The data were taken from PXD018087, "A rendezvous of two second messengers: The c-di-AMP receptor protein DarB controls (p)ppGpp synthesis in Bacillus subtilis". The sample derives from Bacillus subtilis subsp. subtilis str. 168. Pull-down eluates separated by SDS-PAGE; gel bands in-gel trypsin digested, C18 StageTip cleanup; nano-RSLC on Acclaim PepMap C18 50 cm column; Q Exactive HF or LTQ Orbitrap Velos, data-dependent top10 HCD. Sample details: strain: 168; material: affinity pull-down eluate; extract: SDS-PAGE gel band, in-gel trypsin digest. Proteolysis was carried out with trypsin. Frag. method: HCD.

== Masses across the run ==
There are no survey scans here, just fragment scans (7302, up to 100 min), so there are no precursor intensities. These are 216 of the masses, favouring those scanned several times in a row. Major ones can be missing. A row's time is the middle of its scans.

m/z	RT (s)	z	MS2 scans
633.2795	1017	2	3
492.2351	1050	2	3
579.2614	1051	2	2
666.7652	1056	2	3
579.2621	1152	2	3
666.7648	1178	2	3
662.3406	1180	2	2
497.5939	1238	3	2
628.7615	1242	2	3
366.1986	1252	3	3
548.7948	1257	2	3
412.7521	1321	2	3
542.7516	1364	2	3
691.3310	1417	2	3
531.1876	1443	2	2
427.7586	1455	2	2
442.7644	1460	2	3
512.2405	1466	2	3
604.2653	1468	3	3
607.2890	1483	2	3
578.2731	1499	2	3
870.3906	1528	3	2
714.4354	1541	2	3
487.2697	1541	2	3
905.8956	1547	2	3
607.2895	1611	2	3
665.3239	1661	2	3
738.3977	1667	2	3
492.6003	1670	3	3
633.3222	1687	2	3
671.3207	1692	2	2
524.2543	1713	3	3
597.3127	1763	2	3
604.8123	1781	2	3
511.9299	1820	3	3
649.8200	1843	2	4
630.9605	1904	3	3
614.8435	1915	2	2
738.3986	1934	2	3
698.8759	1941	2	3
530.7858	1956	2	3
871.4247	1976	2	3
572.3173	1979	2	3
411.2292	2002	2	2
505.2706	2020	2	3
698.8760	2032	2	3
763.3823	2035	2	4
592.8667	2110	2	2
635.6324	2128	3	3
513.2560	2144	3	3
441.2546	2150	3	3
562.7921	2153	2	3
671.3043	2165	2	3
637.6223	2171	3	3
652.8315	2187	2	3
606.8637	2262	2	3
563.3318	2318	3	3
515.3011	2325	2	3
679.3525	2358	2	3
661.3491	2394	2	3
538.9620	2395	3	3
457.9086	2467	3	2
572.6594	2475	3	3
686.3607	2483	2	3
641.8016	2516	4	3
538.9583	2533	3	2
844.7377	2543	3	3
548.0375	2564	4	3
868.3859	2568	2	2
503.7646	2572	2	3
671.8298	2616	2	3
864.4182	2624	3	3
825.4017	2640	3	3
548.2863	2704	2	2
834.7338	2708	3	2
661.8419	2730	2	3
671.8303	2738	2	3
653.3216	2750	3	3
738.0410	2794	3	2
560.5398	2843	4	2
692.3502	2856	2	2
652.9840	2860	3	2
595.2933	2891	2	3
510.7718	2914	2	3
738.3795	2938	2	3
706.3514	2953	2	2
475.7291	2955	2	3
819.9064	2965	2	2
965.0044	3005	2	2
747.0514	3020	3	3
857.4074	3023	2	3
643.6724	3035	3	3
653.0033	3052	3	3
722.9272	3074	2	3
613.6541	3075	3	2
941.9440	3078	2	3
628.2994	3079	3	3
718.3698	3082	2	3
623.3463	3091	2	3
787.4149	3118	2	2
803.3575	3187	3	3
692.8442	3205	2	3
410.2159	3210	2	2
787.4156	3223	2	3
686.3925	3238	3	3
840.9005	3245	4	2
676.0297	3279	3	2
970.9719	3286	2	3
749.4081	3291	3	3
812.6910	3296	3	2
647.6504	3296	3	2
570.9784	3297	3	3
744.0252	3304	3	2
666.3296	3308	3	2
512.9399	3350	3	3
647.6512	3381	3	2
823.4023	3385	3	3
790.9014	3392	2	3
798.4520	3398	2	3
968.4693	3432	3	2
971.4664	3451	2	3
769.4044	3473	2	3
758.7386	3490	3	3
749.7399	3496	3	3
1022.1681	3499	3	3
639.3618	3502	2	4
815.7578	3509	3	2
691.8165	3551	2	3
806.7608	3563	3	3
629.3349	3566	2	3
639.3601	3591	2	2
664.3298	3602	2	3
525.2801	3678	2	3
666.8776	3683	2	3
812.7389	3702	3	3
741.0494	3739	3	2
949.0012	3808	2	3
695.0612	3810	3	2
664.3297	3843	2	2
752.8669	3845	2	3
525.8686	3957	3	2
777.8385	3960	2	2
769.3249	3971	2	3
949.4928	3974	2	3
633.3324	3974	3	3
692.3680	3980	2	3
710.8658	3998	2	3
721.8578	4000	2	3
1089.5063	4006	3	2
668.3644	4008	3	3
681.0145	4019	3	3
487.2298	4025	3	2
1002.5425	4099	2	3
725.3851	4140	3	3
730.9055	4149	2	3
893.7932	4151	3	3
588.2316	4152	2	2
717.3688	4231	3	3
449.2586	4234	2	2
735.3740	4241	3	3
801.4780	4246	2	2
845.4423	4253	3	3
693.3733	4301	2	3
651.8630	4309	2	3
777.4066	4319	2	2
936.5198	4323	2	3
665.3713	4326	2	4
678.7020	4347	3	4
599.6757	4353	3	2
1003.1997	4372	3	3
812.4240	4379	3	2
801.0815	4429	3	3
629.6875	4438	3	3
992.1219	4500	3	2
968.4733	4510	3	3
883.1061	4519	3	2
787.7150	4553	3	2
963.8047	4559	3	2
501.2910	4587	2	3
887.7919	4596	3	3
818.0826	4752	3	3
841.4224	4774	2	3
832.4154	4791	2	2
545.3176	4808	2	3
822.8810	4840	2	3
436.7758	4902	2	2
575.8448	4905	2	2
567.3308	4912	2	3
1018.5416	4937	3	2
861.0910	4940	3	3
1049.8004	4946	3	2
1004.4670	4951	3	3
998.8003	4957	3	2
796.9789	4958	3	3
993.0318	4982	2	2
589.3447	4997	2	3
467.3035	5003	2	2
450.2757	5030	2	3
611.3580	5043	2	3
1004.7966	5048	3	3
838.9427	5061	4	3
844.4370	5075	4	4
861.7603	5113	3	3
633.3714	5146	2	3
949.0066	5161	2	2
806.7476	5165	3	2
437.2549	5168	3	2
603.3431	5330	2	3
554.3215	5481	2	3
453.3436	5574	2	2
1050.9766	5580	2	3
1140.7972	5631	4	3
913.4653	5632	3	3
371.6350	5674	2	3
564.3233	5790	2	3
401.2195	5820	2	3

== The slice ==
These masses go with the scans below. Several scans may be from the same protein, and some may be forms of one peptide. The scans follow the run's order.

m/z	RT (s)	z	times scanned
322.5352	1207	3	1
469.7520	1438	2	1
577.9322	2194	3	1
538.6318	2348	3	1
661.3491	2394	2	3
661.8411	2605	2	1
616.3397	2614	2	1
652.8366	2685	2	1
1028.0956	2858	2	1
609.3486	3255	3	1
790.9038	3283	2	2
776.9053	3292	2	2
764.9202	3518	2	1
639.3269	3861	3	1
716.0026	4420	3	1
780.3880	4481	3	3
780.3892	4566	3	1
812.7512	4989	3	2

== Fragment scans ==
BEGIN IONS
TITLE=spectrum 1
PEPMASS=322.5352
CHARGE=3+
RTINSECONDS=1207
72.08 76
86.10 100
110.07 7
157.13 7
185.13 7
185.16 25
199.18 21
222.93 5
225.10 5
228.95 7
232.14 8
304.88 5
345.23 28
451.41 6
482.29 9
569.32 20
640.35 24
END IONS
Fragment matches:
m/z 232.14: y(2) +GR
m/z 345.23: y(3) +L
m/z 482.29: y(4) +H
m/z 569.32: y(5) +S
m/z 640.35: y(6) +A
m/z 185.16: a(2)
m/z 157.13: int(LA-CO)
m/z 185.13: int(LA)
m/z 225.10: int(SH)
m/z 72.08: imm(V)
m/z 86.10: imm(L/I)
m/z 110.07: imm(H)
Match: VLLASHLGR
Assignment confidence: very high
From: Phosphoglycerate kinase (pgk, P40924)

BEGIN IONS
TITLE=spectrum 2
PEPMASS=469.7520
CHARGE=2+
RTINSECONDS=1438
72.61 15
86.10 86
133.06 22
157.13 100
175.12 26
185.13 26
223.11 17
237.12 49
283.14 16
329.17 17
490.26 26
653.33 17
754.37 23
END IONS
Fragment matches:
m/z 175.12: y(1) +R
m/z 490.26: y(4) +SLD
m/z 653.33: y(5) +Y
m/z 754.37: y(6) +T
m/z 185.13: b(2) +AL
m/z 237.12: y(4)-NH3++
m/z 157.13: a(2)
m/z 86.10: imm(L/I)
Match: ALTYSLDR
Assignment confidence: very high
From: Oligopeptide-binding protein OppA (oppA, P24141)

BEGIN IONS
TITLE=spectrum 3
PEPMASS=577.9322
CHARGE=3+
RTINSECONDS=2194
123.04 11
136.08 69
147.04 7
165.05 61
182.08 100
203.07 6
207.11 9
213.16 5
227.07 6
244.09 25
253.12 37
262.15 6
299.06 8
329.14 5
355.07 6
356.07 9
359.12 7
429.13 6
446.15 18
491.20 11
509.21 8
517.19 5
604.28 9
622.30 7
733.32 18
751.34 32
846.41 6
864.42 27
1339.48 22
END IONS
Fragment matches:
m/z 182.08: y(1) +Y
m/z 253.12: y(2) +A
m/z 509.21: b(4)
m/z 622.30: b(5) +L
m/z 751.34: b(6) +E
m/z 864.42: b(7) +I
m/z 491.20: b(4)-H2O
m/z 604.28: b(5)-H2O
m/z 733.32: b(6)-H2O
m/z 846.41: b(7)-H2O
m/z 203.07: int(SD)
m/z 244.09: int(DQ)
m/z 359.12: int(DQD)
m/z 446.15: int(SDQD)
m/z 136.08: imm(Y)
Match: EQHNLEISDQDAVAY
Assignment confidence: high
From: Pyruvate carboxylase (pyc, Q9KWU4)

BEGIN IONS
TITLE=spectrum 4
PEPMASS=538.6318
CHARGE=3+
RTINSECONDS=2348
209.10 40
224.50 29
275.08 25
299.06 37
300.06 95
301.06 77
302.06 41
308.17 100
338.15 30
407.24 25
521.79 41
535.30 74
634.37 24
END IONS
Fragment matches:
m/z 308.17: b(3) +VAH
m/z 407.24: b(4) +V
m/z 535.30: b(5) +Q
m/z 634.37: b(6) +V
m/z 338.15: int(EHA)
Match: VAHVQVGNNLEHALL
Assignment confidence: moderate
From: Cyclic di-AMP receptor B (darB, O31698), if the peptide is right

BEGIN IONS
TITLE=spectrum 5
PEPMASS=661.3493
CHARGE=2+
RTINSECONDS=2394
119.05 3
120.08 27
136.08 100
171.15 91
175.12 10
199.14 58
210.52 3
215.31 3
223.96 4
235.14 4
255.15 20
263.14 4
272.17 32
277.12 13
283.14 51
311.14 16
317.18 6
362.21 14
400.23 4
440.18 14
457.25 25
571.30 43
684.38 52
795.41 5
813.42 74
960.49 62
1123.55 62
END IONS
Fragment matches:
m/z 175.12: y(1) +R
m/z 272.17: y(2) +P
m/z 400.23: y(3) +Q
m/z 457.25: y(4) +G
m/z 571.30: y(5) +N
m/z 684.38: y(6) +L
m/z 813.42: y(7) +E
m/z 960.49: y(8) +F
m/z 1123.55: y(9) +Y
m/z 199.14: b(2) +VV
m/z 362.21: b(3) +Y
m/z 255.15: y(2)-NH3
m/z 795.41: y(7)-H2O
m/z 171.15: a(2)
m/z 235.14: int(VY-CO)
m/z 263.14: int(VY)
m/z 277.12: int(FE)
m/z 283.14: int(YF-CO)
m/z 311.14: int(YF)
m/z 440.18: int(YFE)
m/z 120.08: imm(F)
m/z 136.08: imm(Y)
Match: VVYFELNGQPR
Assignment confidence: very high
From: Pyruvate carboxylase (pyc, Q9KWU4)

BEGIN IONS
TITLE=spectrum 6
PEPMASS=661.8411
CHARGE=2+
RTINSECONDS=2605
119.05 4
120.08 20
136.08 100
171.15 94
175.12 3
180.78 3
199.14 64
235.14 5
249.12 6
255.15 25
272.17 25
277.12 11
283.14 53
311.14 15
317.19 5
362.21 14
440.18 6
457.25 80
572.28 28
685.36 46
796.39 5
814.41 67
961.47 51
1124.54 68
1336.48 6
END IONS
Compared with scan 5, this peptide measures about 0.98 Da heavier. The peaks in common include scan 5's b(2), b(3), y(1), y(2) and y(4). Moved by the same mass: that scan's y(5) to 572.28, y(6) to 685.36, y(7) to 814.41, y(8) to 961.47, y(9) to 1124.54.
Fragment matches:
m/z 175.12: y(1) +R
m/z 272.17: y(2) +P
m/z 457.25: y(4) +GQ
m/z 572.28: y(5) +N(deam)
m/z 685.36: y(6) +L
m/z 814.41: y(7) +E
m/z 961.47: y(8) +F
m/z 1124.54: y(9) +Y
m/z 199.14: b(2) +VV
m/z 362.21: b(3) +Y
m/z 255.15: y(2)-NH3
m/z 796.39: y(7)-H2O
m/z 171.15: a(2)
m/z 249.12: int(FE-CO)
m/z 277.12: int(FE)
m/z 283.14: int(YF-CO)
m/z 311.14: int(YF)
m/z 440.18: int(YFE)
m/z 120.08: imm(F)
m/z 136.08: imm(Y)
Match: VVYFELN(deam)GQPR
Assignment confidence: very high
From: Pyruvate carboxylase (pyc, Q9KWU4)

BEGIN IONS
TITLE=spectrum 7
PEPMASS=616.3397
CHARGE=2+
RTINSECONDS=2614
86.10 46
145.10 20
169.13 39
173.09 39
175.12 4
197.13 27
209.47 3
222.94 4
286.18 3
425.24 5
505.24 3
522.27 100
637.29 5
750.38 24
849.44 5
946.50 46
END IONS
Fragment matches:
m/z 175.12: y(1) +R
m/z 522.27: y(4) +PSY
m/z 637.29: y(5) +D
m/z 750.38: y(6) +L
m/z 849.44: y(7) +V
m/z 946.50: y(8) +P
m/z 173.09: b(2) +TA
m/z 286.18: b(3) +I
m/z 505.24: y(4)-NH3
m/z 145.10: a(2)
m/z 169.13: int(PV-CO)
m/z 197.13: int(PV)
m/z 425.24: int(PVLD)
m/z 86.10: imm(L/I)
Match: TAIPVLDPSYR
Assignment confidence: very high
From: Cyclic di-AMP receptor B (darB, O31698)

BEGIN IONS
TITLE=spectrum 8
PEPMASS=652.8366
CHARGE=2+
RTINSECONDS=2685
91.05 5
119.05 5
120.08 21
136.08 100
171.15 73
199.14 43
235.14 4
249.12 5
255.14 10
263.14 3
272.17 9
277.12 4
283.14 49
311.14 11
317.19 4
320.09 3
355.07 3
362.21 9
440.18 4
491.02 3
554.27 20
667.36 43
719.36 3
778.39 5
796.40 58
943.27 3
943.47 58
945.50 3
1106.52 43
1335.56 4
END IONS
Against scan 5, this peptide measures about 17.03 Da lighter. Shared peaks include scan 5's b(2), b(3) and y(2). Shifted by that mass: scan 5's y(5) to 554.27, y(6) to 667.36, y(7) to 796.40, y(8) to 943.47, y(9) to 1106.52.
Fragment matches:
m/z 272.17: y(2) +PR
m/z 554.27: y(5) +N(-nh3)GQ
m/z 667.36: y(6) +L
m/z 796.40: y(7) +E
m/z 943.47: y(8) +F
m/z 1106.52: y(9) +Y
m/z 199.14: b(2) +VV
m/z 362.21: b(3) +Y
m/z 255.14: y(2)-NH3
m/z 778.39: y(7)-H2O
m/z 171.15: a(2)
m/z 235.14: int(VY-CO)
m/z 249.12: int(FE-CO)
m/z 263.14: int(VY)
m/z 277.12: int(FE)
m/z 283.14: int(YF-CO)
m/z 311.14: int(YF)
m/z 440.18: int(YFE)
m/z 120.08: imm(F)
m/z 136.08: imm(Y)
Match: VVYFELN(-nh3)GQPR
Assignment confidence: low
Runners-up: VVYFELNGQ(-nh3)PR (very low)
The fragments leave the site open.
From: Pyruvate carboxylase (pyc, Q9KWU4), if the peptide is right

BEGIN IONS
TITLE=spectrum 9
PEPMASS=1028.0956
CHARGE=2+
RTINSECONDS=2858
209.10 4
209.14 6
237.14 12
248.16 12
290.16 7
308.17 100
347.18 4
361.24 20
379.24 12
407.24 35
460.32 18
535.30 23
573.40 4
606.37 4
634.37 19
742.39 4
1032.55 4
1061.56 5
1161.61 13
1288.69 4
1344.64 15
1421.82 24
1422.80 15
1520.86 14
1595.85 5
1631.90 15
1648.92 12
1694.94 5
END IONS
Fragment matches:
m/z 248.16: y(2) +TK
m/z 361.24: y(3) +L
m/z 460.32: y(4) +V
m/z 573.40: y(5) +L
m/z 1421.82: y(13)
m/z 1520.86: y(14) +V
m/z 1648.92: y(15) +Q
m/z 308.17: b(3) +VAH
m/z 407.24: b(4) +V
m/z 535.30: b(5) +Q
m/z 634.37: b(6) +V
m/z 1032.55: b(10)
m/z 1161.61: b(11) +E
m/z 1595.85: b(15)
m/z 1694.94: b(16) +V
m/z 1631.90: y(15)-NH3
m/z 290.16: b(3)-H2O
m/z 379.24: a(4)
m/z 209.10: int(AH)
m/z 209.14: int(HV-CO)
m/z 237.14: int(HV)
Match: VAHVQVGNNLEHALLVLTK
Assignment confidence: very high
From: Cyclic di-AMP receptor B (darB, O31698)

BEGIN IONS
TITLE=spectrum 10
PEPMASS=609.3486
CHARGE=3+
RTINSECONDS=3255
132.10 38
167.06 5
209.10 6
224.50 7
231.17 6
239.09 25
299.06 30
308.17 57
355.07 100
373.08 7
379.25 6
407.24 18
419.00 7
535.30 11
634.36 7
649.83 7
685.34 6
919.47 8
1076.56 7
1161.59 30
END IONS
Relative to scan 9, the neutral mass is about 229.15 Da lighter. The peaks in common include scan 9's b(3), b(4), b(5), b(6) and b(11). Moved by the same mass: scan 9's y(4) to 231.17 (y(2) here).
Fragment matches:
m/z 132.10: y(1) +L
m/z 231.17: y(2) +V
m/z 308.17: b(3) +VAH
m/z 407.24: b(4) +V
m/z 535.30: b(5) +Q
m/z 634.36: b(6) +V
m/z 919.47: b(9) +GNN
m/z 1161.59: b(11) +LE
m/z 649.83: b(12)++ +H
m/z 685.34: b(13)++ +A
m/z 379.25: a(4)
m/z 209.10: int(AH)
Match: VAHVQVGNNLEHALLVL
Assignment confidence: very high
From: Cyclic di-AMP receptor B (darB, O31698)

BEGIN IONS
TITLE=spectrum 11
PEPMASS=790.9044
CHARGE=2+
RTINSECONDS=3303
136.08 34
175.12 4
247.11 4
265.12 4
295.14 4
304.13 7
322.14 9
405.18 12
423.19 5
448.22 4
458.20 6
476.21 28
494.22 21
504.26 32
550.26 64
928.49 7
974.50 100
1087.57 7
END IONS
Fragment matches:
m/z 175.12: y(1) +R
m/z 550.26: y(4) +PS(fo)Y
m/z 974.50: y(8)
m/z 1087.57: y(9) +I
m/z 322.14: b(3) +TGY
m/z 423.19: b(4) +T
m/z 494.22: b(5) +A
m/z 304.13: b(3)-H2O
m/z 405.18: b(4)-H2O
m/z 476.21: b(5)-H2O
m/z 247.11: int(YT-H2O)
m/z 265.12: int(YT)
m/z 136.08: imm(Y)
Match: TGYTAIPVLDPS(fo)YR
Assignment confidence: low
From: Cyclic di-AMP receptor B (darB, O31698), if the peptide is right

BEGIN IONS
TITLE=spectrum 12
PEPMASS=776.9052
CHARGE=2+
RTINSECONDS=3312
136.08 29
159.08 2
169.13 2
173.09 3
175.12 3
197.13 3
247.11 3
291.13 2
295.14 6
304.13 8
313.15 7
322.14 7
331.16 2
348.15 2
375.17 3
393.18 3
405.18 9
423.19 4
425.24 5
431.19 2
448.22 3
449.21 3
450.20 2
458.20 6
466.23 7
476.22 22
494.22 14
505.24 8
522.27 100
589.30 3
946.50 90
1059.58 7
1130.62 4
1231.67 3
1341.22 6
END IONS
Against scan 7, this peptide measures about 321.13 Da heavier. Shared peaks include scan 7's y(1), y(4) and y(8). Shifted by that mass: that scan's b(2) to 494.22 (b(5) here).
Fragment matches:
m/z 175.12: y(1) +R
m/z 522.27: y(4) +PSY
m/z 946.50: y(8)
m/z 1059.58: y(9) +I
m/z 1130.62: y(10) +A
m/z 1231.67: y(11) +T
m/z 159.08: b(2) +TG
m/z 322.14: b(3) +Y
m/z 423.19: b(4) +T
m/z 494.22: b(5) +A
m/z 505.24: y(4)-NH3
m/z 304.13: b(3)-H2O
m/z 405.18: b(4)-H2O
m/z 476.22: b(5)-H2O
m/z 589.30: b(6)-H2O
m/z 466.23: a(5)
m/z 169.13: int(PV-CO)
m/z 173.09: int(TA)
m/z 197.13: int(PV)
m/z 348.15: int(PSY)
m/z 393.18: int(GYTA)
m/z 425.24: int(PVLD)
m/z 136.08: imm(Y)
Match: TGYTAIPVLDPSYR
Assignment confidence: very high
From: Cyclic di-AMP receptor B (darB, O31698)

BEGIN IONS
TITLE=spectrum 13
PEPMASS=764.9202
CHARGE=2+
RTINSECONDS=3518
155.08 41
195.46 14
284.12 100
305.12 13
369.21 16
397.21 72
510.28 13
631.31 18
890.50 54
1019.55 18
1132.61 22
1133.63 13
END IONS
Fragment matches:
m/z 890.50: y(8)
m/z 1019.55: y(9) +E
m/z 510.28: y(9)++
m/z 1132.61: y(10) +L
m/z 155.08: b(2) +PG
m/z 284.12: b(3) +E
m/z 397.21: b(4) +L
m/z 369.21: a(4)
m/z 631.31: int(PVSFEA)
Match: PGELLEPVSFEAIK
Assignment confidence: high
From: Pyruvate carboxylase (pyc, Q9KWU4)

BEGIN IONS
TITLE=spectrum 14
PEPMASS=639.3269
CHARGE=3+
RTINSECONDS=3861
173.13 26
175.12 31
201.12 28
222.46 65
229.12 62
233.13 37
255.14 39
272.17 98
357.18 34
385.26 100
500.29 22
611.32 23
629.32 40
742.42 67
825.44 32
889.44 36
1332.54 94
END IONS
Fragment matches:
m/z 175.12: y(1) +R
m/z 272.17: y(2) +P
m/z 385.26: y(3) +I
m/z 500.29: y(4) +D
m/z 629.32: y(5) +T(fo)
m/z 889.44: y(7) +M(ox)L
m/z 229.12: b(2) +LD
m/z 357.18: b(3) +Q
m/z 255.14: y(2)-NH3
m/z 825.44: y(7)-CH4SO
m/z 201.12: a(2)
Match: LDQITVEEVM(ox)LT(fo)DIPR
Assignment confidence: high
From: Cyclic di-AMP receptor B (darB, O31698)

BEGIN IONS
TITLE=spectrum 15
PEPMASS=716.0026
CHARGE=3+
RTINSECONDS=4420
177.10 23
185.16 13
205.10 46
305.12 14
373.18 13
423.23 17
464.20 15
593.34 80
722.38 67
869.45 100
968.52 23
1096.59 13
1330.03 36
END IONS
Fragment matches:
m/z 423.23: y(3) +FTR
m/z 593.34: y(5) +GI
m/z 722.38: y(6) +E
m/z 869.45: y(7) +F
m/z 968.52: y(8) +V
m/z 1096.59: y(9) +Q
m/z 205.10: b(2) +GF
m/z 464.20: b(4) +VC(cam)
m/z 177.10: a(2)
Match: GFVC(cam)VENDEQVFEGIFTR
Assignment confidence: high
From: Cyclic di-AMP receptor B (darB, O31698)

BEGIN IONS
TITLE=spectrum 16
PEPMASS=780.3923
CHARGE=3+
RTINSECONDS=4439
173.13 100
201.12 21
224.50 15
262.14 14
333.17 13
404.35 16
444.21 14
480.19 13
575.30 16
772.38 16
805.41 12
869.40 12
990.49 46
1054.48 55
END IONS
Fragment matches:
m/z 262.14: y(2) +DK
m/z 333.17: y(3) +A
m/z 575.30: y(5) +IE
m/z 869.40: y(7) +FM(ox)
m/z 1054.48: y(9) +GQ
m/z 201.12: b(2) +SL
m/z 772.38: b(7)
m/z 444.21: y(4)-H2O
m/z 805.41: y(7)-CH4SO
m/z 990.49: y(9)-CH4SO
m/z 173.13: a(2)
Match: SLQSDQLLEATVGQFM(ox)IEADK
Assignment confidence: high
From: Cyclic di-AMP receptor B (darB, O31698)

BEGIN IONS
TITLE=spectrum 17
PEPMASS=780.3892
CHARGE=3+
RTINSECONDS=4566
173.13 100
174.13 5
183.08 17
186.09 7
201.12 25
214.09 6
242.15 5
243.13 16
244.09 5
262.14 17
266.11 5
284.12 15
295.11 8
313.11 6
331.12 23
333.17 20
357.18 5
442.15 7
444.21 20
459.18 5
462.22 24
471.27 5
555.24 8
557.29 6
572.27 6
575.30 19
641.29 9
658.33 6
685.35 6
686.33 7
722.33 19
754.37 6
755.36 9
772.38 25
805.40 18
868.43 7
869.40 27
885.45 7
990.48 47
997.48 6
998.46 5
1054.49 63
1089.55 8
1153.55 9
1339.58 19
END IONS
The same precursor as scan 16, but 2 min later. Recurring here: that scan's b(2), b(7), y(2), y(3), y(5), y(7) and y(9).
Fragment matches:
m/z 262.14: y(2) +DK
m/z 333.17: y(3) +A
m/z 462.22: y(4) +E
m/z 575.30: y(5) +I
m/z 722.33: y(6) +M(ox)
m/z 869.40: y(7) +F
m/z 997.48: y(8) +Q
m/z 1054.49: y(9) +G
m/z 1153.55: y(10) +V
m/z 201.12: b(2) +SL
m/z 772.38: b(7)
m/z 444.21: y(4)-H2O
m/z 557.29: y(5)-H2O
m/z 805.40: y(7)-CH4SO
m/z 990.48: y(9)-CH4SO
m/z 641.29: b(6)-H2O
m/z 754.37: b(7)-H2O
m/z 755.36: b(7)-NH3
m/z 868.43: b(8)-NH3
m/z 173.13: a(2)
m/z 186.09: int(GQ)
m/z 242.15: int(LQ)
m/z 243.13: int(LE)
m/z 244.09: int(DQ)
m/z 295.11: int(FM(ox))
m/z 313.11: int(QSD-H2O)
m/z 331.12: int(QSD)
m/z 357.18: int(DQL)
m/z 459.18: int(QSDQ)
Match: SLQSDQLLEATVGQFM(ox)IEADK
Assignment confidence: very high
From: Cyclic di-AMP receptor B (darB, O31698)

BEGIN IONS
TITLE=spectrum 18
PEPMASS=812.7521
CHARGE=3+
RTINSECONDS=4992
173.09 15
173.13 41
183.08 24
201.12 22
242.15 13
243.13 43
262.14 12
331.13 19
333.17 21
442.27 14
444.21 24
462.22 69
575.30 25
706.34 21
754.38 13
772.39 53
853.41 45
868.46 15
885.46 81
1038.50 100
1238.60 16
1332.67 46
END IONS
Against scan 17, the neutral mass is about 97.09 Da heavier. Shared peaks include that scan's y(2), y(4) and y(5).
Fragment matches:
m/z 262.14: y(2) +DK
m/z 462.22: y(4) +EA
m/z 575.30: y(5) +I
m/z 706.34: y(6) +M
m/z 853.41: y(7) +F
m/z 1038.50: y(9) +GQ
m/z 1238.60: y(11) +TV
m/z 201.12: b(2) +IS
m/z 442.27: b(4) +LQ
m/z 772.39: b(7) +SDQ
m/z 885.46: b(8) +L
m/z 444.21: y(4)-H2O
m/z 754.38: b(7)-H2O
m/z 868.46: b(8)-NH3
m/z 173.13: a(2)
m/z 173.09: int(AT)
m/z 242.15: int(LQ)
m/z 243.13: int(LE)
m/z 331.13: int(QSD)
Match: ISLQSDQLLEATVGQFMIEADK
Assignment confidence: very high
From: Cyclic di-AMP receptor B (darB, O31698)

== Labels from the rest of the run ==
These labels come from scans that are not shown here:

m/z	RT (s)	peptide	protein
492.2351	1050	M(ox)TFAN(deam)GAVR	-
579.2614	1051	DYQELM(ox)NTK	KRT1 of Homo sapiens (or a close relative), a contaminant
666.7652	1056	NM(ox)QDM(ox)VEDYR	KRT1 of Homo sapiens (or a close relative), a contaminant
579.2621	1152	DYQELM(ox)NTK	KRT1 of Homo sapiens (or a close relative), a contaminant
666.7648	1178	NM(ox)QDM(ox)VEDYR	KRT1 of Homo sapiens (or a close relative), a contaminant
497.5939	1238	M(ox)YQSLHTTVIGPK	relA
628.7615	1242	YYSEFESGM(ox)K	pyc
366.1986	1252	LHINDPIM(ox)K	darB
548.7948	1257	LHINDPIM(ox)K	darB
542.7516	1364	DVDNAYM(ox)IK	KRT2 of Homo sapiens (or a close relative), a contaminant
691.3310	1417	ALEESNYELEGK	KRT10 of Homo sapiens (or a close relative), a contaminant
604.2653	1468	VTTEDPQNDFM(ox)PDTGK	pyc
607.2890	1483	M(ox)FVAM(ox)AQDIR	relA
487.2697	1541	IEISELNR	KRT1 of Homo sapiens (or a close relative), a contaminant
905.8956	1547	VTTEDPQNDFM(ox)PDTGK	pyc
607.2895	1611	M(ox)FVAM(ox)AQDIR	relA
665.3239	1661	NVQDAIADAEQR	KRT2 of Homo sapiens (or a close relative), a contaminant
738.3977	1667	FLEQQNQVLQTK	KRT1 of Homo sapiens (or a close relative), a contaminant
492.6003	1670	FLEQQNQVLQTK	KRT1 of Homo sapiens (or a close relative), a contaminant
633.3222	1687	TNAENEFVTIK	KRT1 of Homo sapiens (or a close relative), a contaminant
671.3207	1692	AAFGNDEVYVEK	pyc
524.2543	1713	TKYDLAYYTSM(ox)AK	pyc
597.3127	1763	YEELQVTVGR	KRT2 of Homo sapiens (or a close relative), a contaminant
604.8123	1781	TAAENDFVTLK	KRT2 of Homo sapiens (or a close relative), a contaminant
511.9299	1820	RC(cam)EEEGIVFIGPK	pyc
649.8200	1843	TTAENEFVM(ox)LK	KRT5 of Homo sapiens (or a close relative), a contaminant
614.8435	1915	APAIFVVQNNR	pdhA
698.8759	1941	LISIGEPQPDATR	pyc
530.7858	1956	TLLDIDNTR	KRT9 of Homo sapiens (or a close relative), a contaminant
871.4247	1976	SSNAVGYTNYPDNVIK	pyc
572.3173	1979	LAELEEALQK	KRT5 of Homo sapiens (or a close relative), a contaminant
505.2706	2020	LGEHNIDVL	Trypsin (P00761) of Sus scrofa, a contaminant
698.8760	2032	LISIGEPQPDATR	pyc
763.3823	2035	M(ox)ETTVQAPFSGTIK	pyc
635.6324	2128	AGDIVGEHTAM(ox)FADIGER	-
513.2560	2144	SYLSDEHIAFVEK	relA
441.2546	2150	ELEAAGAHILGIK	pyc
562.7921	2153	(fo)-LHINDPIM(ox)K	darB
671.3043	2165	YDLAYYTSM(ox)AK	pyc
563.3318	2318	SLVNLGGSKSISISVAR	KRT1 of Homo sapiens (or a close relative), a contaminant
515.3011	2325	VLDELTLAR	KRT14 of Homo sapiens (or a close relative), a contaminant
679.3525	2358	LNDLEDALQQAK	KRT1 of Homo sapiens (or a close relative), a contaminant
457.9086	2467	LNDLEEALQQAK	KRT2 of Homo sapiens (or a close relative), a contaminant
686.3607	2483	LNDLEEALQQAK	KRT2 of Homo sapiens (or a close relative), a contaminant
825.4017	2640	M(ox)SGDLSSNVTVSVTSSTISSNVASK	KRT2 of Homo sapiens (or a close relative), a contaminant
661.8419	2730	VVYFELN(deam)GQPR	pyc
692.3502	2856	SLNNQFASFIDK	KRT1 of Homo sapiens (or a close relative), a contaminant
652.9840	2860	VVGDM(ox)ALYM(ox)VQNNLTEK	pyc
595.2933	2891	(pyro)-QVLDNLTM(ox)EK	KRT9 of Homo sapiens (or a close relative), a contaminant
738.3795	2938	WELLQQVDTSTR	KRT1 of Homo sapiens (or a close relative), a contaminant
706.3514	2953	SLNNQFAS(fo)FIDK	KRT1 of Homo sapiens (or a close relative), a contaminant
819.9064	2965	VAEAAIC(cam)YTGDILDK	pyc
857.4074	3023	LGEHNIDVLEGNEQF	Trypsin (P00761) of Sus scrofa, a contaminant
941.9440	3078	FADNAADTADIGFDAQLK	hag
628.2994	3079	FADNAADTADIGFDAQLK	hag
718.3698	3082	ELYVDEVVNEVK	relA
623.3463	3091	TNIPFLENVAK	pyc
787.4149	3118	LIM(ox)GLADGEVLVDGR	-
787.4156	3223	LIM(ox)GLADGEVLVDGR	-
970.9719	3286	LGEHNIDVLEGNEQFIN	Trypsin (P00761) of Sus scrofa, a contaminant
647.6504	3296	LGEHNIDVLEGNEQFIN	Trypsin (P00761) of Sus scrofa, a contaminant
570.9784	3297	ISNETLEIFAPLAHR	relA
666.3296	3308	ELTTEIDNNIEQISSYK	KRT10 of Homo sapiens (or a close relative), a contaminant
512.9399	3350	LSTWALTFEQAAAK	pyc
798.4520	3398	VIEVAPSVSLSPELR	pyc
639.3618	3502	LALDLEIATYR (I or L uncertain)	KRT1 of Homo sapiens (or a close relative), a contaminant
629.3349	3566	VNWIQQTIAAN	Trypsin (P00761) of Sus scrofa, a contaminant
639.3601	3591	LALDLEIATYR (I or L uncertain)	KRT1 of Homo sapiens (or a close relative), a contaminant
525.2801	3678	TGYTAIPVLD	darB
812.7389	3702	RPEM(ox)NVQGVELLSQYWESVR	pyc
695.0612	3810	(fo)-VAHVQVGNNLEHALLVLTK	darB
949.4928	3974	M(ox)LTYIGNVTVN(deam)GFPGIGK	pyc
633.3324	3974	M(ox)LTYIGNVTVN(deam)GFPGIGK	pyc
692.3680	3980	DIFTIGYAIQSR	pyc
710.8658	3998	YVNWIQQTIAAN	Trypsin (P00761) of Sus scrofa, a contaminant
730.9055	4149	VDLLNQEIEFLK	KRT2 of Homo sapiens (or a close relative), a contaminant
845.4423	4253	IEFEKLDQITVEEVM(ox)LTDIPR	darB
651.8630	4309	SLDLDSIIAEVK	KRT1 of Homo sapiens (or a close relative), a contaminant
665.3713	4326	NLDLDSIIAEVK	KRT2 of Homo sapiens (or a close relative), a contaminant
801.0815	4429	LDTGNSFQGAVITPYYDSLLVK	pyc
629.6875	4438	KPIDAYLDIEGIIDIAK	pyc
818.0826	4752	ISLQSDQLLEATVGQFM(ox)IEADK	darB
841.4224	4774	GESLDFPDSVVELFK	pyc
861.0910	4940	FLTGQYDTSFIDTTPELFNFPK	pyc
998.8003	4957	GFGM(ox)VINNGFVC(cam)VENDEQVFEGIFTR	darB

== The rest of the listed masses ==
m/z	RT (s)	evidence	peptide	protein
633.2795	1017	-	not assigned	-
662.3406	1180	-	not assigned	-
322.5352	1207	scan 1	VLLASHLGR	pgk
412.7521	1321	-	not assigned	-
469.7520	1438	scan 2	ALTYSLDR	oppA
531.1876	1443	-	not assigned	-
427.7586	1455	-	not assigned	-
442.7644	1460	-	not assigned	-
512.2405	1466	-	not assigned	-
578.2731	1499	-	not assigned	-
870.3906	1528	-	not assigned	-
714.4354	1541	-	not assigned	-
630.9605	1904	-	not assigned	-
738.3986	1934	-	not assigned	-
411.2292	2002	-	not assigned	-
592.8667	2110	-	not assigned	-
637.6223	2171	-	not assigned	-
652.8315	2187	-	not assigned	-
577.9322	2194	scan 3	EQHNLEISDQDAVAY	pyc
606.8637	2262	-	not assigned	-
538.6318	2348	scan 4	VAHVQVGNNLEHALL (uncertain)	darB, if the peptide is right
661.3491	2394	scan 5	VVYFELNGQPR	pyc
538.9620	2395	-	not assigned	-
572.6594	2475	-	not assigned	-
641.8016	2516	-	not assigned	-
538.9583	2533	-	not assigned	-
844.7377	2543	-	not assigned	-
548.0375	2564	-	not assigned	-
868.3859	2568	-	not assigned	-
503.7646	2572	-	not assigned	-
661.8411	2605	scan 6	VVYFELN(deam)GQPR	pyc
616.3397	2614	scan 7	TAIPVLDPSYR	darB
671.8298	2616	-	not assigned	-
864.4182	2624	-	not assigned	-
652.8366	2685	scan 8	VVYFELN(-nh3)GQPR (uncertain)	pyc, if the peptide is right
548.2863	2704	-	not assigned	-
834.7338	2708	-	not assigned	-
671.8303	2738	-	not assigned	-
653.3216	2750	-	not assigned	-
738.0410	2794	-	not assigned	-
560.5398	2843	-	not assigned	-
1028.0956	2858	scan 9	VAHVQVGNNLEHALLVLTK	darB
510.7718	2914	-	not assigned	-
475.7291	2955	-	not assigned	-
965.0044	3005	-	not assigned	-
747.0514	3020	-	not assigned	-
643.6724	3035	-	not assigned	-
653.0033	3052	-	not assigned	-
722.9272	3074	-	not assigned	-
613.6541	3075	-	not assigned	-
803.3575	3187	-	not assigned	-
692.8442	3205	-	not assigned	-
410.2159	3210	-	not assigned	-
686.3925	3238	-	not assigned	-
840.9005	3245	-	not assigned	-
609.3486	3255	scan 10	VAHVQVGNNLEHALLVL	darB
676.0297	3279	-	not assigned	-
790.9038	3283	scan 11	TGYTAIPVLDPS(fo)YR (only a guess)	darB, if the peptide is right
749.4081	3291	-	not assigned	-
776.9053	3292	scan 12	TGYTAIPVLDPSYR	darB
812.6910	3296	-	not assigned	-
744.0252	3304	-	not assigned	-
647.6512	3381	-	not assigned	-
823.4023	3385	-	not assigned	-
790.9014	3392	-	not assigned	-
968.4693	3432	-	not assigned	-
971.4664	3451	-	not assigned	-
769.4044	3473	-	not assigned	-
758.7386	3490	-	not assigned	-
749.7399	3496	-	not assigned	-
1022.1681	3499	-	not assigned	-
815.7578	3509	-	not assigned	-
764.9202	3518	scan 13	PGELLEPVSFEAIK	pyc
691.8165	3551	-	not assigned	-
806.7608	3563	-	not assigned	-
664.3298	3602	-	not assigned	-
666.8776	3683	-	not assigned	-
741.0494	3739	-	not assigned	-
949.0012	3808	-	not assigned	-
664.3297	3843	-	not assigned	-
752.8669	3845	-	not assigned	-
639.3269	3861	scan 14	LDQITVEEVM(ox)LT(fo)DIPR	darB
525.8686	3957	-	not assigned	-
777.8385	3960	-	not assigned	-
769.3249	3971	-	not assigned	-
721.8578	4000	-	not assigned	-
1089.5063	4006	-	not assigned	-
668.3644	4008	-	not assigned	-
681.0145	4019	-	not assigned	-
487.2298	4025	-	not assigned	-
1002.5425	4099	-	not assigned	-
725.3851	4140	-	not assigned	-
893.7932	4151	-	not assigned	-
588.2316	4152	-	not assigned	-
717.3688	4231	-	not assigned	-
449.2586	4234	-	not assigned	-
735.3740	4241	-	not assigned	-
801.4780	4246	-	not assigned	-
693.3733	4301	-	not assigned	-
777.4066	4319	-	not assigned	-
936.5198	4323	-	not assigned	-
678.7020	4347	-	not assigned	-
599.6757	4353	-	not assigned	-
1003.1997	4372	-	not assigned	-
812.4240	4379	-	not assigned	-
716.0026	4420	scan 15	GFVC(cam)VENDEQVFEGIFTR	darB
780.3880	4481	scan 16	SLQSDQLLEATVGQFM(ox)IEADK	darB
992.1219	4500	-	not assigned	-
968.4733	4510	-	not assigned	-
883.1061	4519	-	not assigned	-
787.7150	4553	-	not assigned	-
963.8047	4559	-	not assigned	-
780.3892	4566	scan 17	SLQSDQLLEATVGQFM(ox)IEADK	darB
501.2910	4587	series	probably an ethoxylated polymer, one of a series with steps of C2H4O	-
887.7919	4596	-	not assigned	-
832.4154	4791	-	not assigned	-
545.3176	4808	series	probably an ethoxylated polymer, one of a series with steps of C2H4O	-
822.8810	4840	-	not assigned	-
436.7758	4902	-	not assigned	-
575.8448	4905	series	probably an ethoxylated polymer, one of a series with steps of C2H4O	-
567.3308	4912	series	probably an ethoxylated polymer, one of a series with steps of C2H4O	-
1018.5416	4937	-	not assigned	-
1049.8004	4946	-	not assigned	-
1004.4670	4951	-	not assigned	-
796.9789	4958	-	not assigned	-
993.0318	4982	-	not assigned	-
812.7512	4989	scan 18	ISLQSDQLLEATVGQFMIEADK	darB
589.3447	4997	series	probably an ethoxylated polymer, one of a series with steps of C2H4O	-
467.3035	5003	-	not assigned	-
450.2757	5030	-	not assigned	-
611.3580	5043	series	probably an ethoxylated polymer, one of a series with steps of C2H4O	-
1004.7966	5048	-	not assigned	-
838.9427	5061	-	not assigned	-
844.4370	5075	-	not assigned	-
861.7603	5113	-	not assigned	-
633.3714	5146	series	probably an ethoxylated polymer, one of a series with steps of C2H4O	-
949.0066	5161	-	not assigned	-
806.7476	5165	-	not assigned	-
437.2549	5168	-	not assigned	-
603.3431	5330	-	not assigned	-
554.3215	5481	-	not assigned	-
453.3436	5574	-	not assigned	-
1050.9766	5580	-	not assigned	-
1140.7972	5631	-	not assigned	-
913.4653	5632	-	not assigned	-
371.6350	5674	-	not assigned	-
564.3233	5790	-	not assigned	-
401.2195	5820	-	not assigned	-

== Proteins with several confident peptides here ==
- Scans 3, 5, 6 and 13: 3 peptides of Pyruvate carboxylase (pyc, Q9KWU4). These scans cover residues 946-959, 964-978 and 1043-1053 of its 1148 residues. Scan 8 may belong here too.
- Scans 7, 9, 10, 12, 14, 15, 16, 17 and 18: 8 peptides of Cyclic di-AMP receptor B (darB, O31698). These scans cover residues 2-56, 81-96 and 114-131 of its 147 residues. Scans 4 and 11 may belong here too.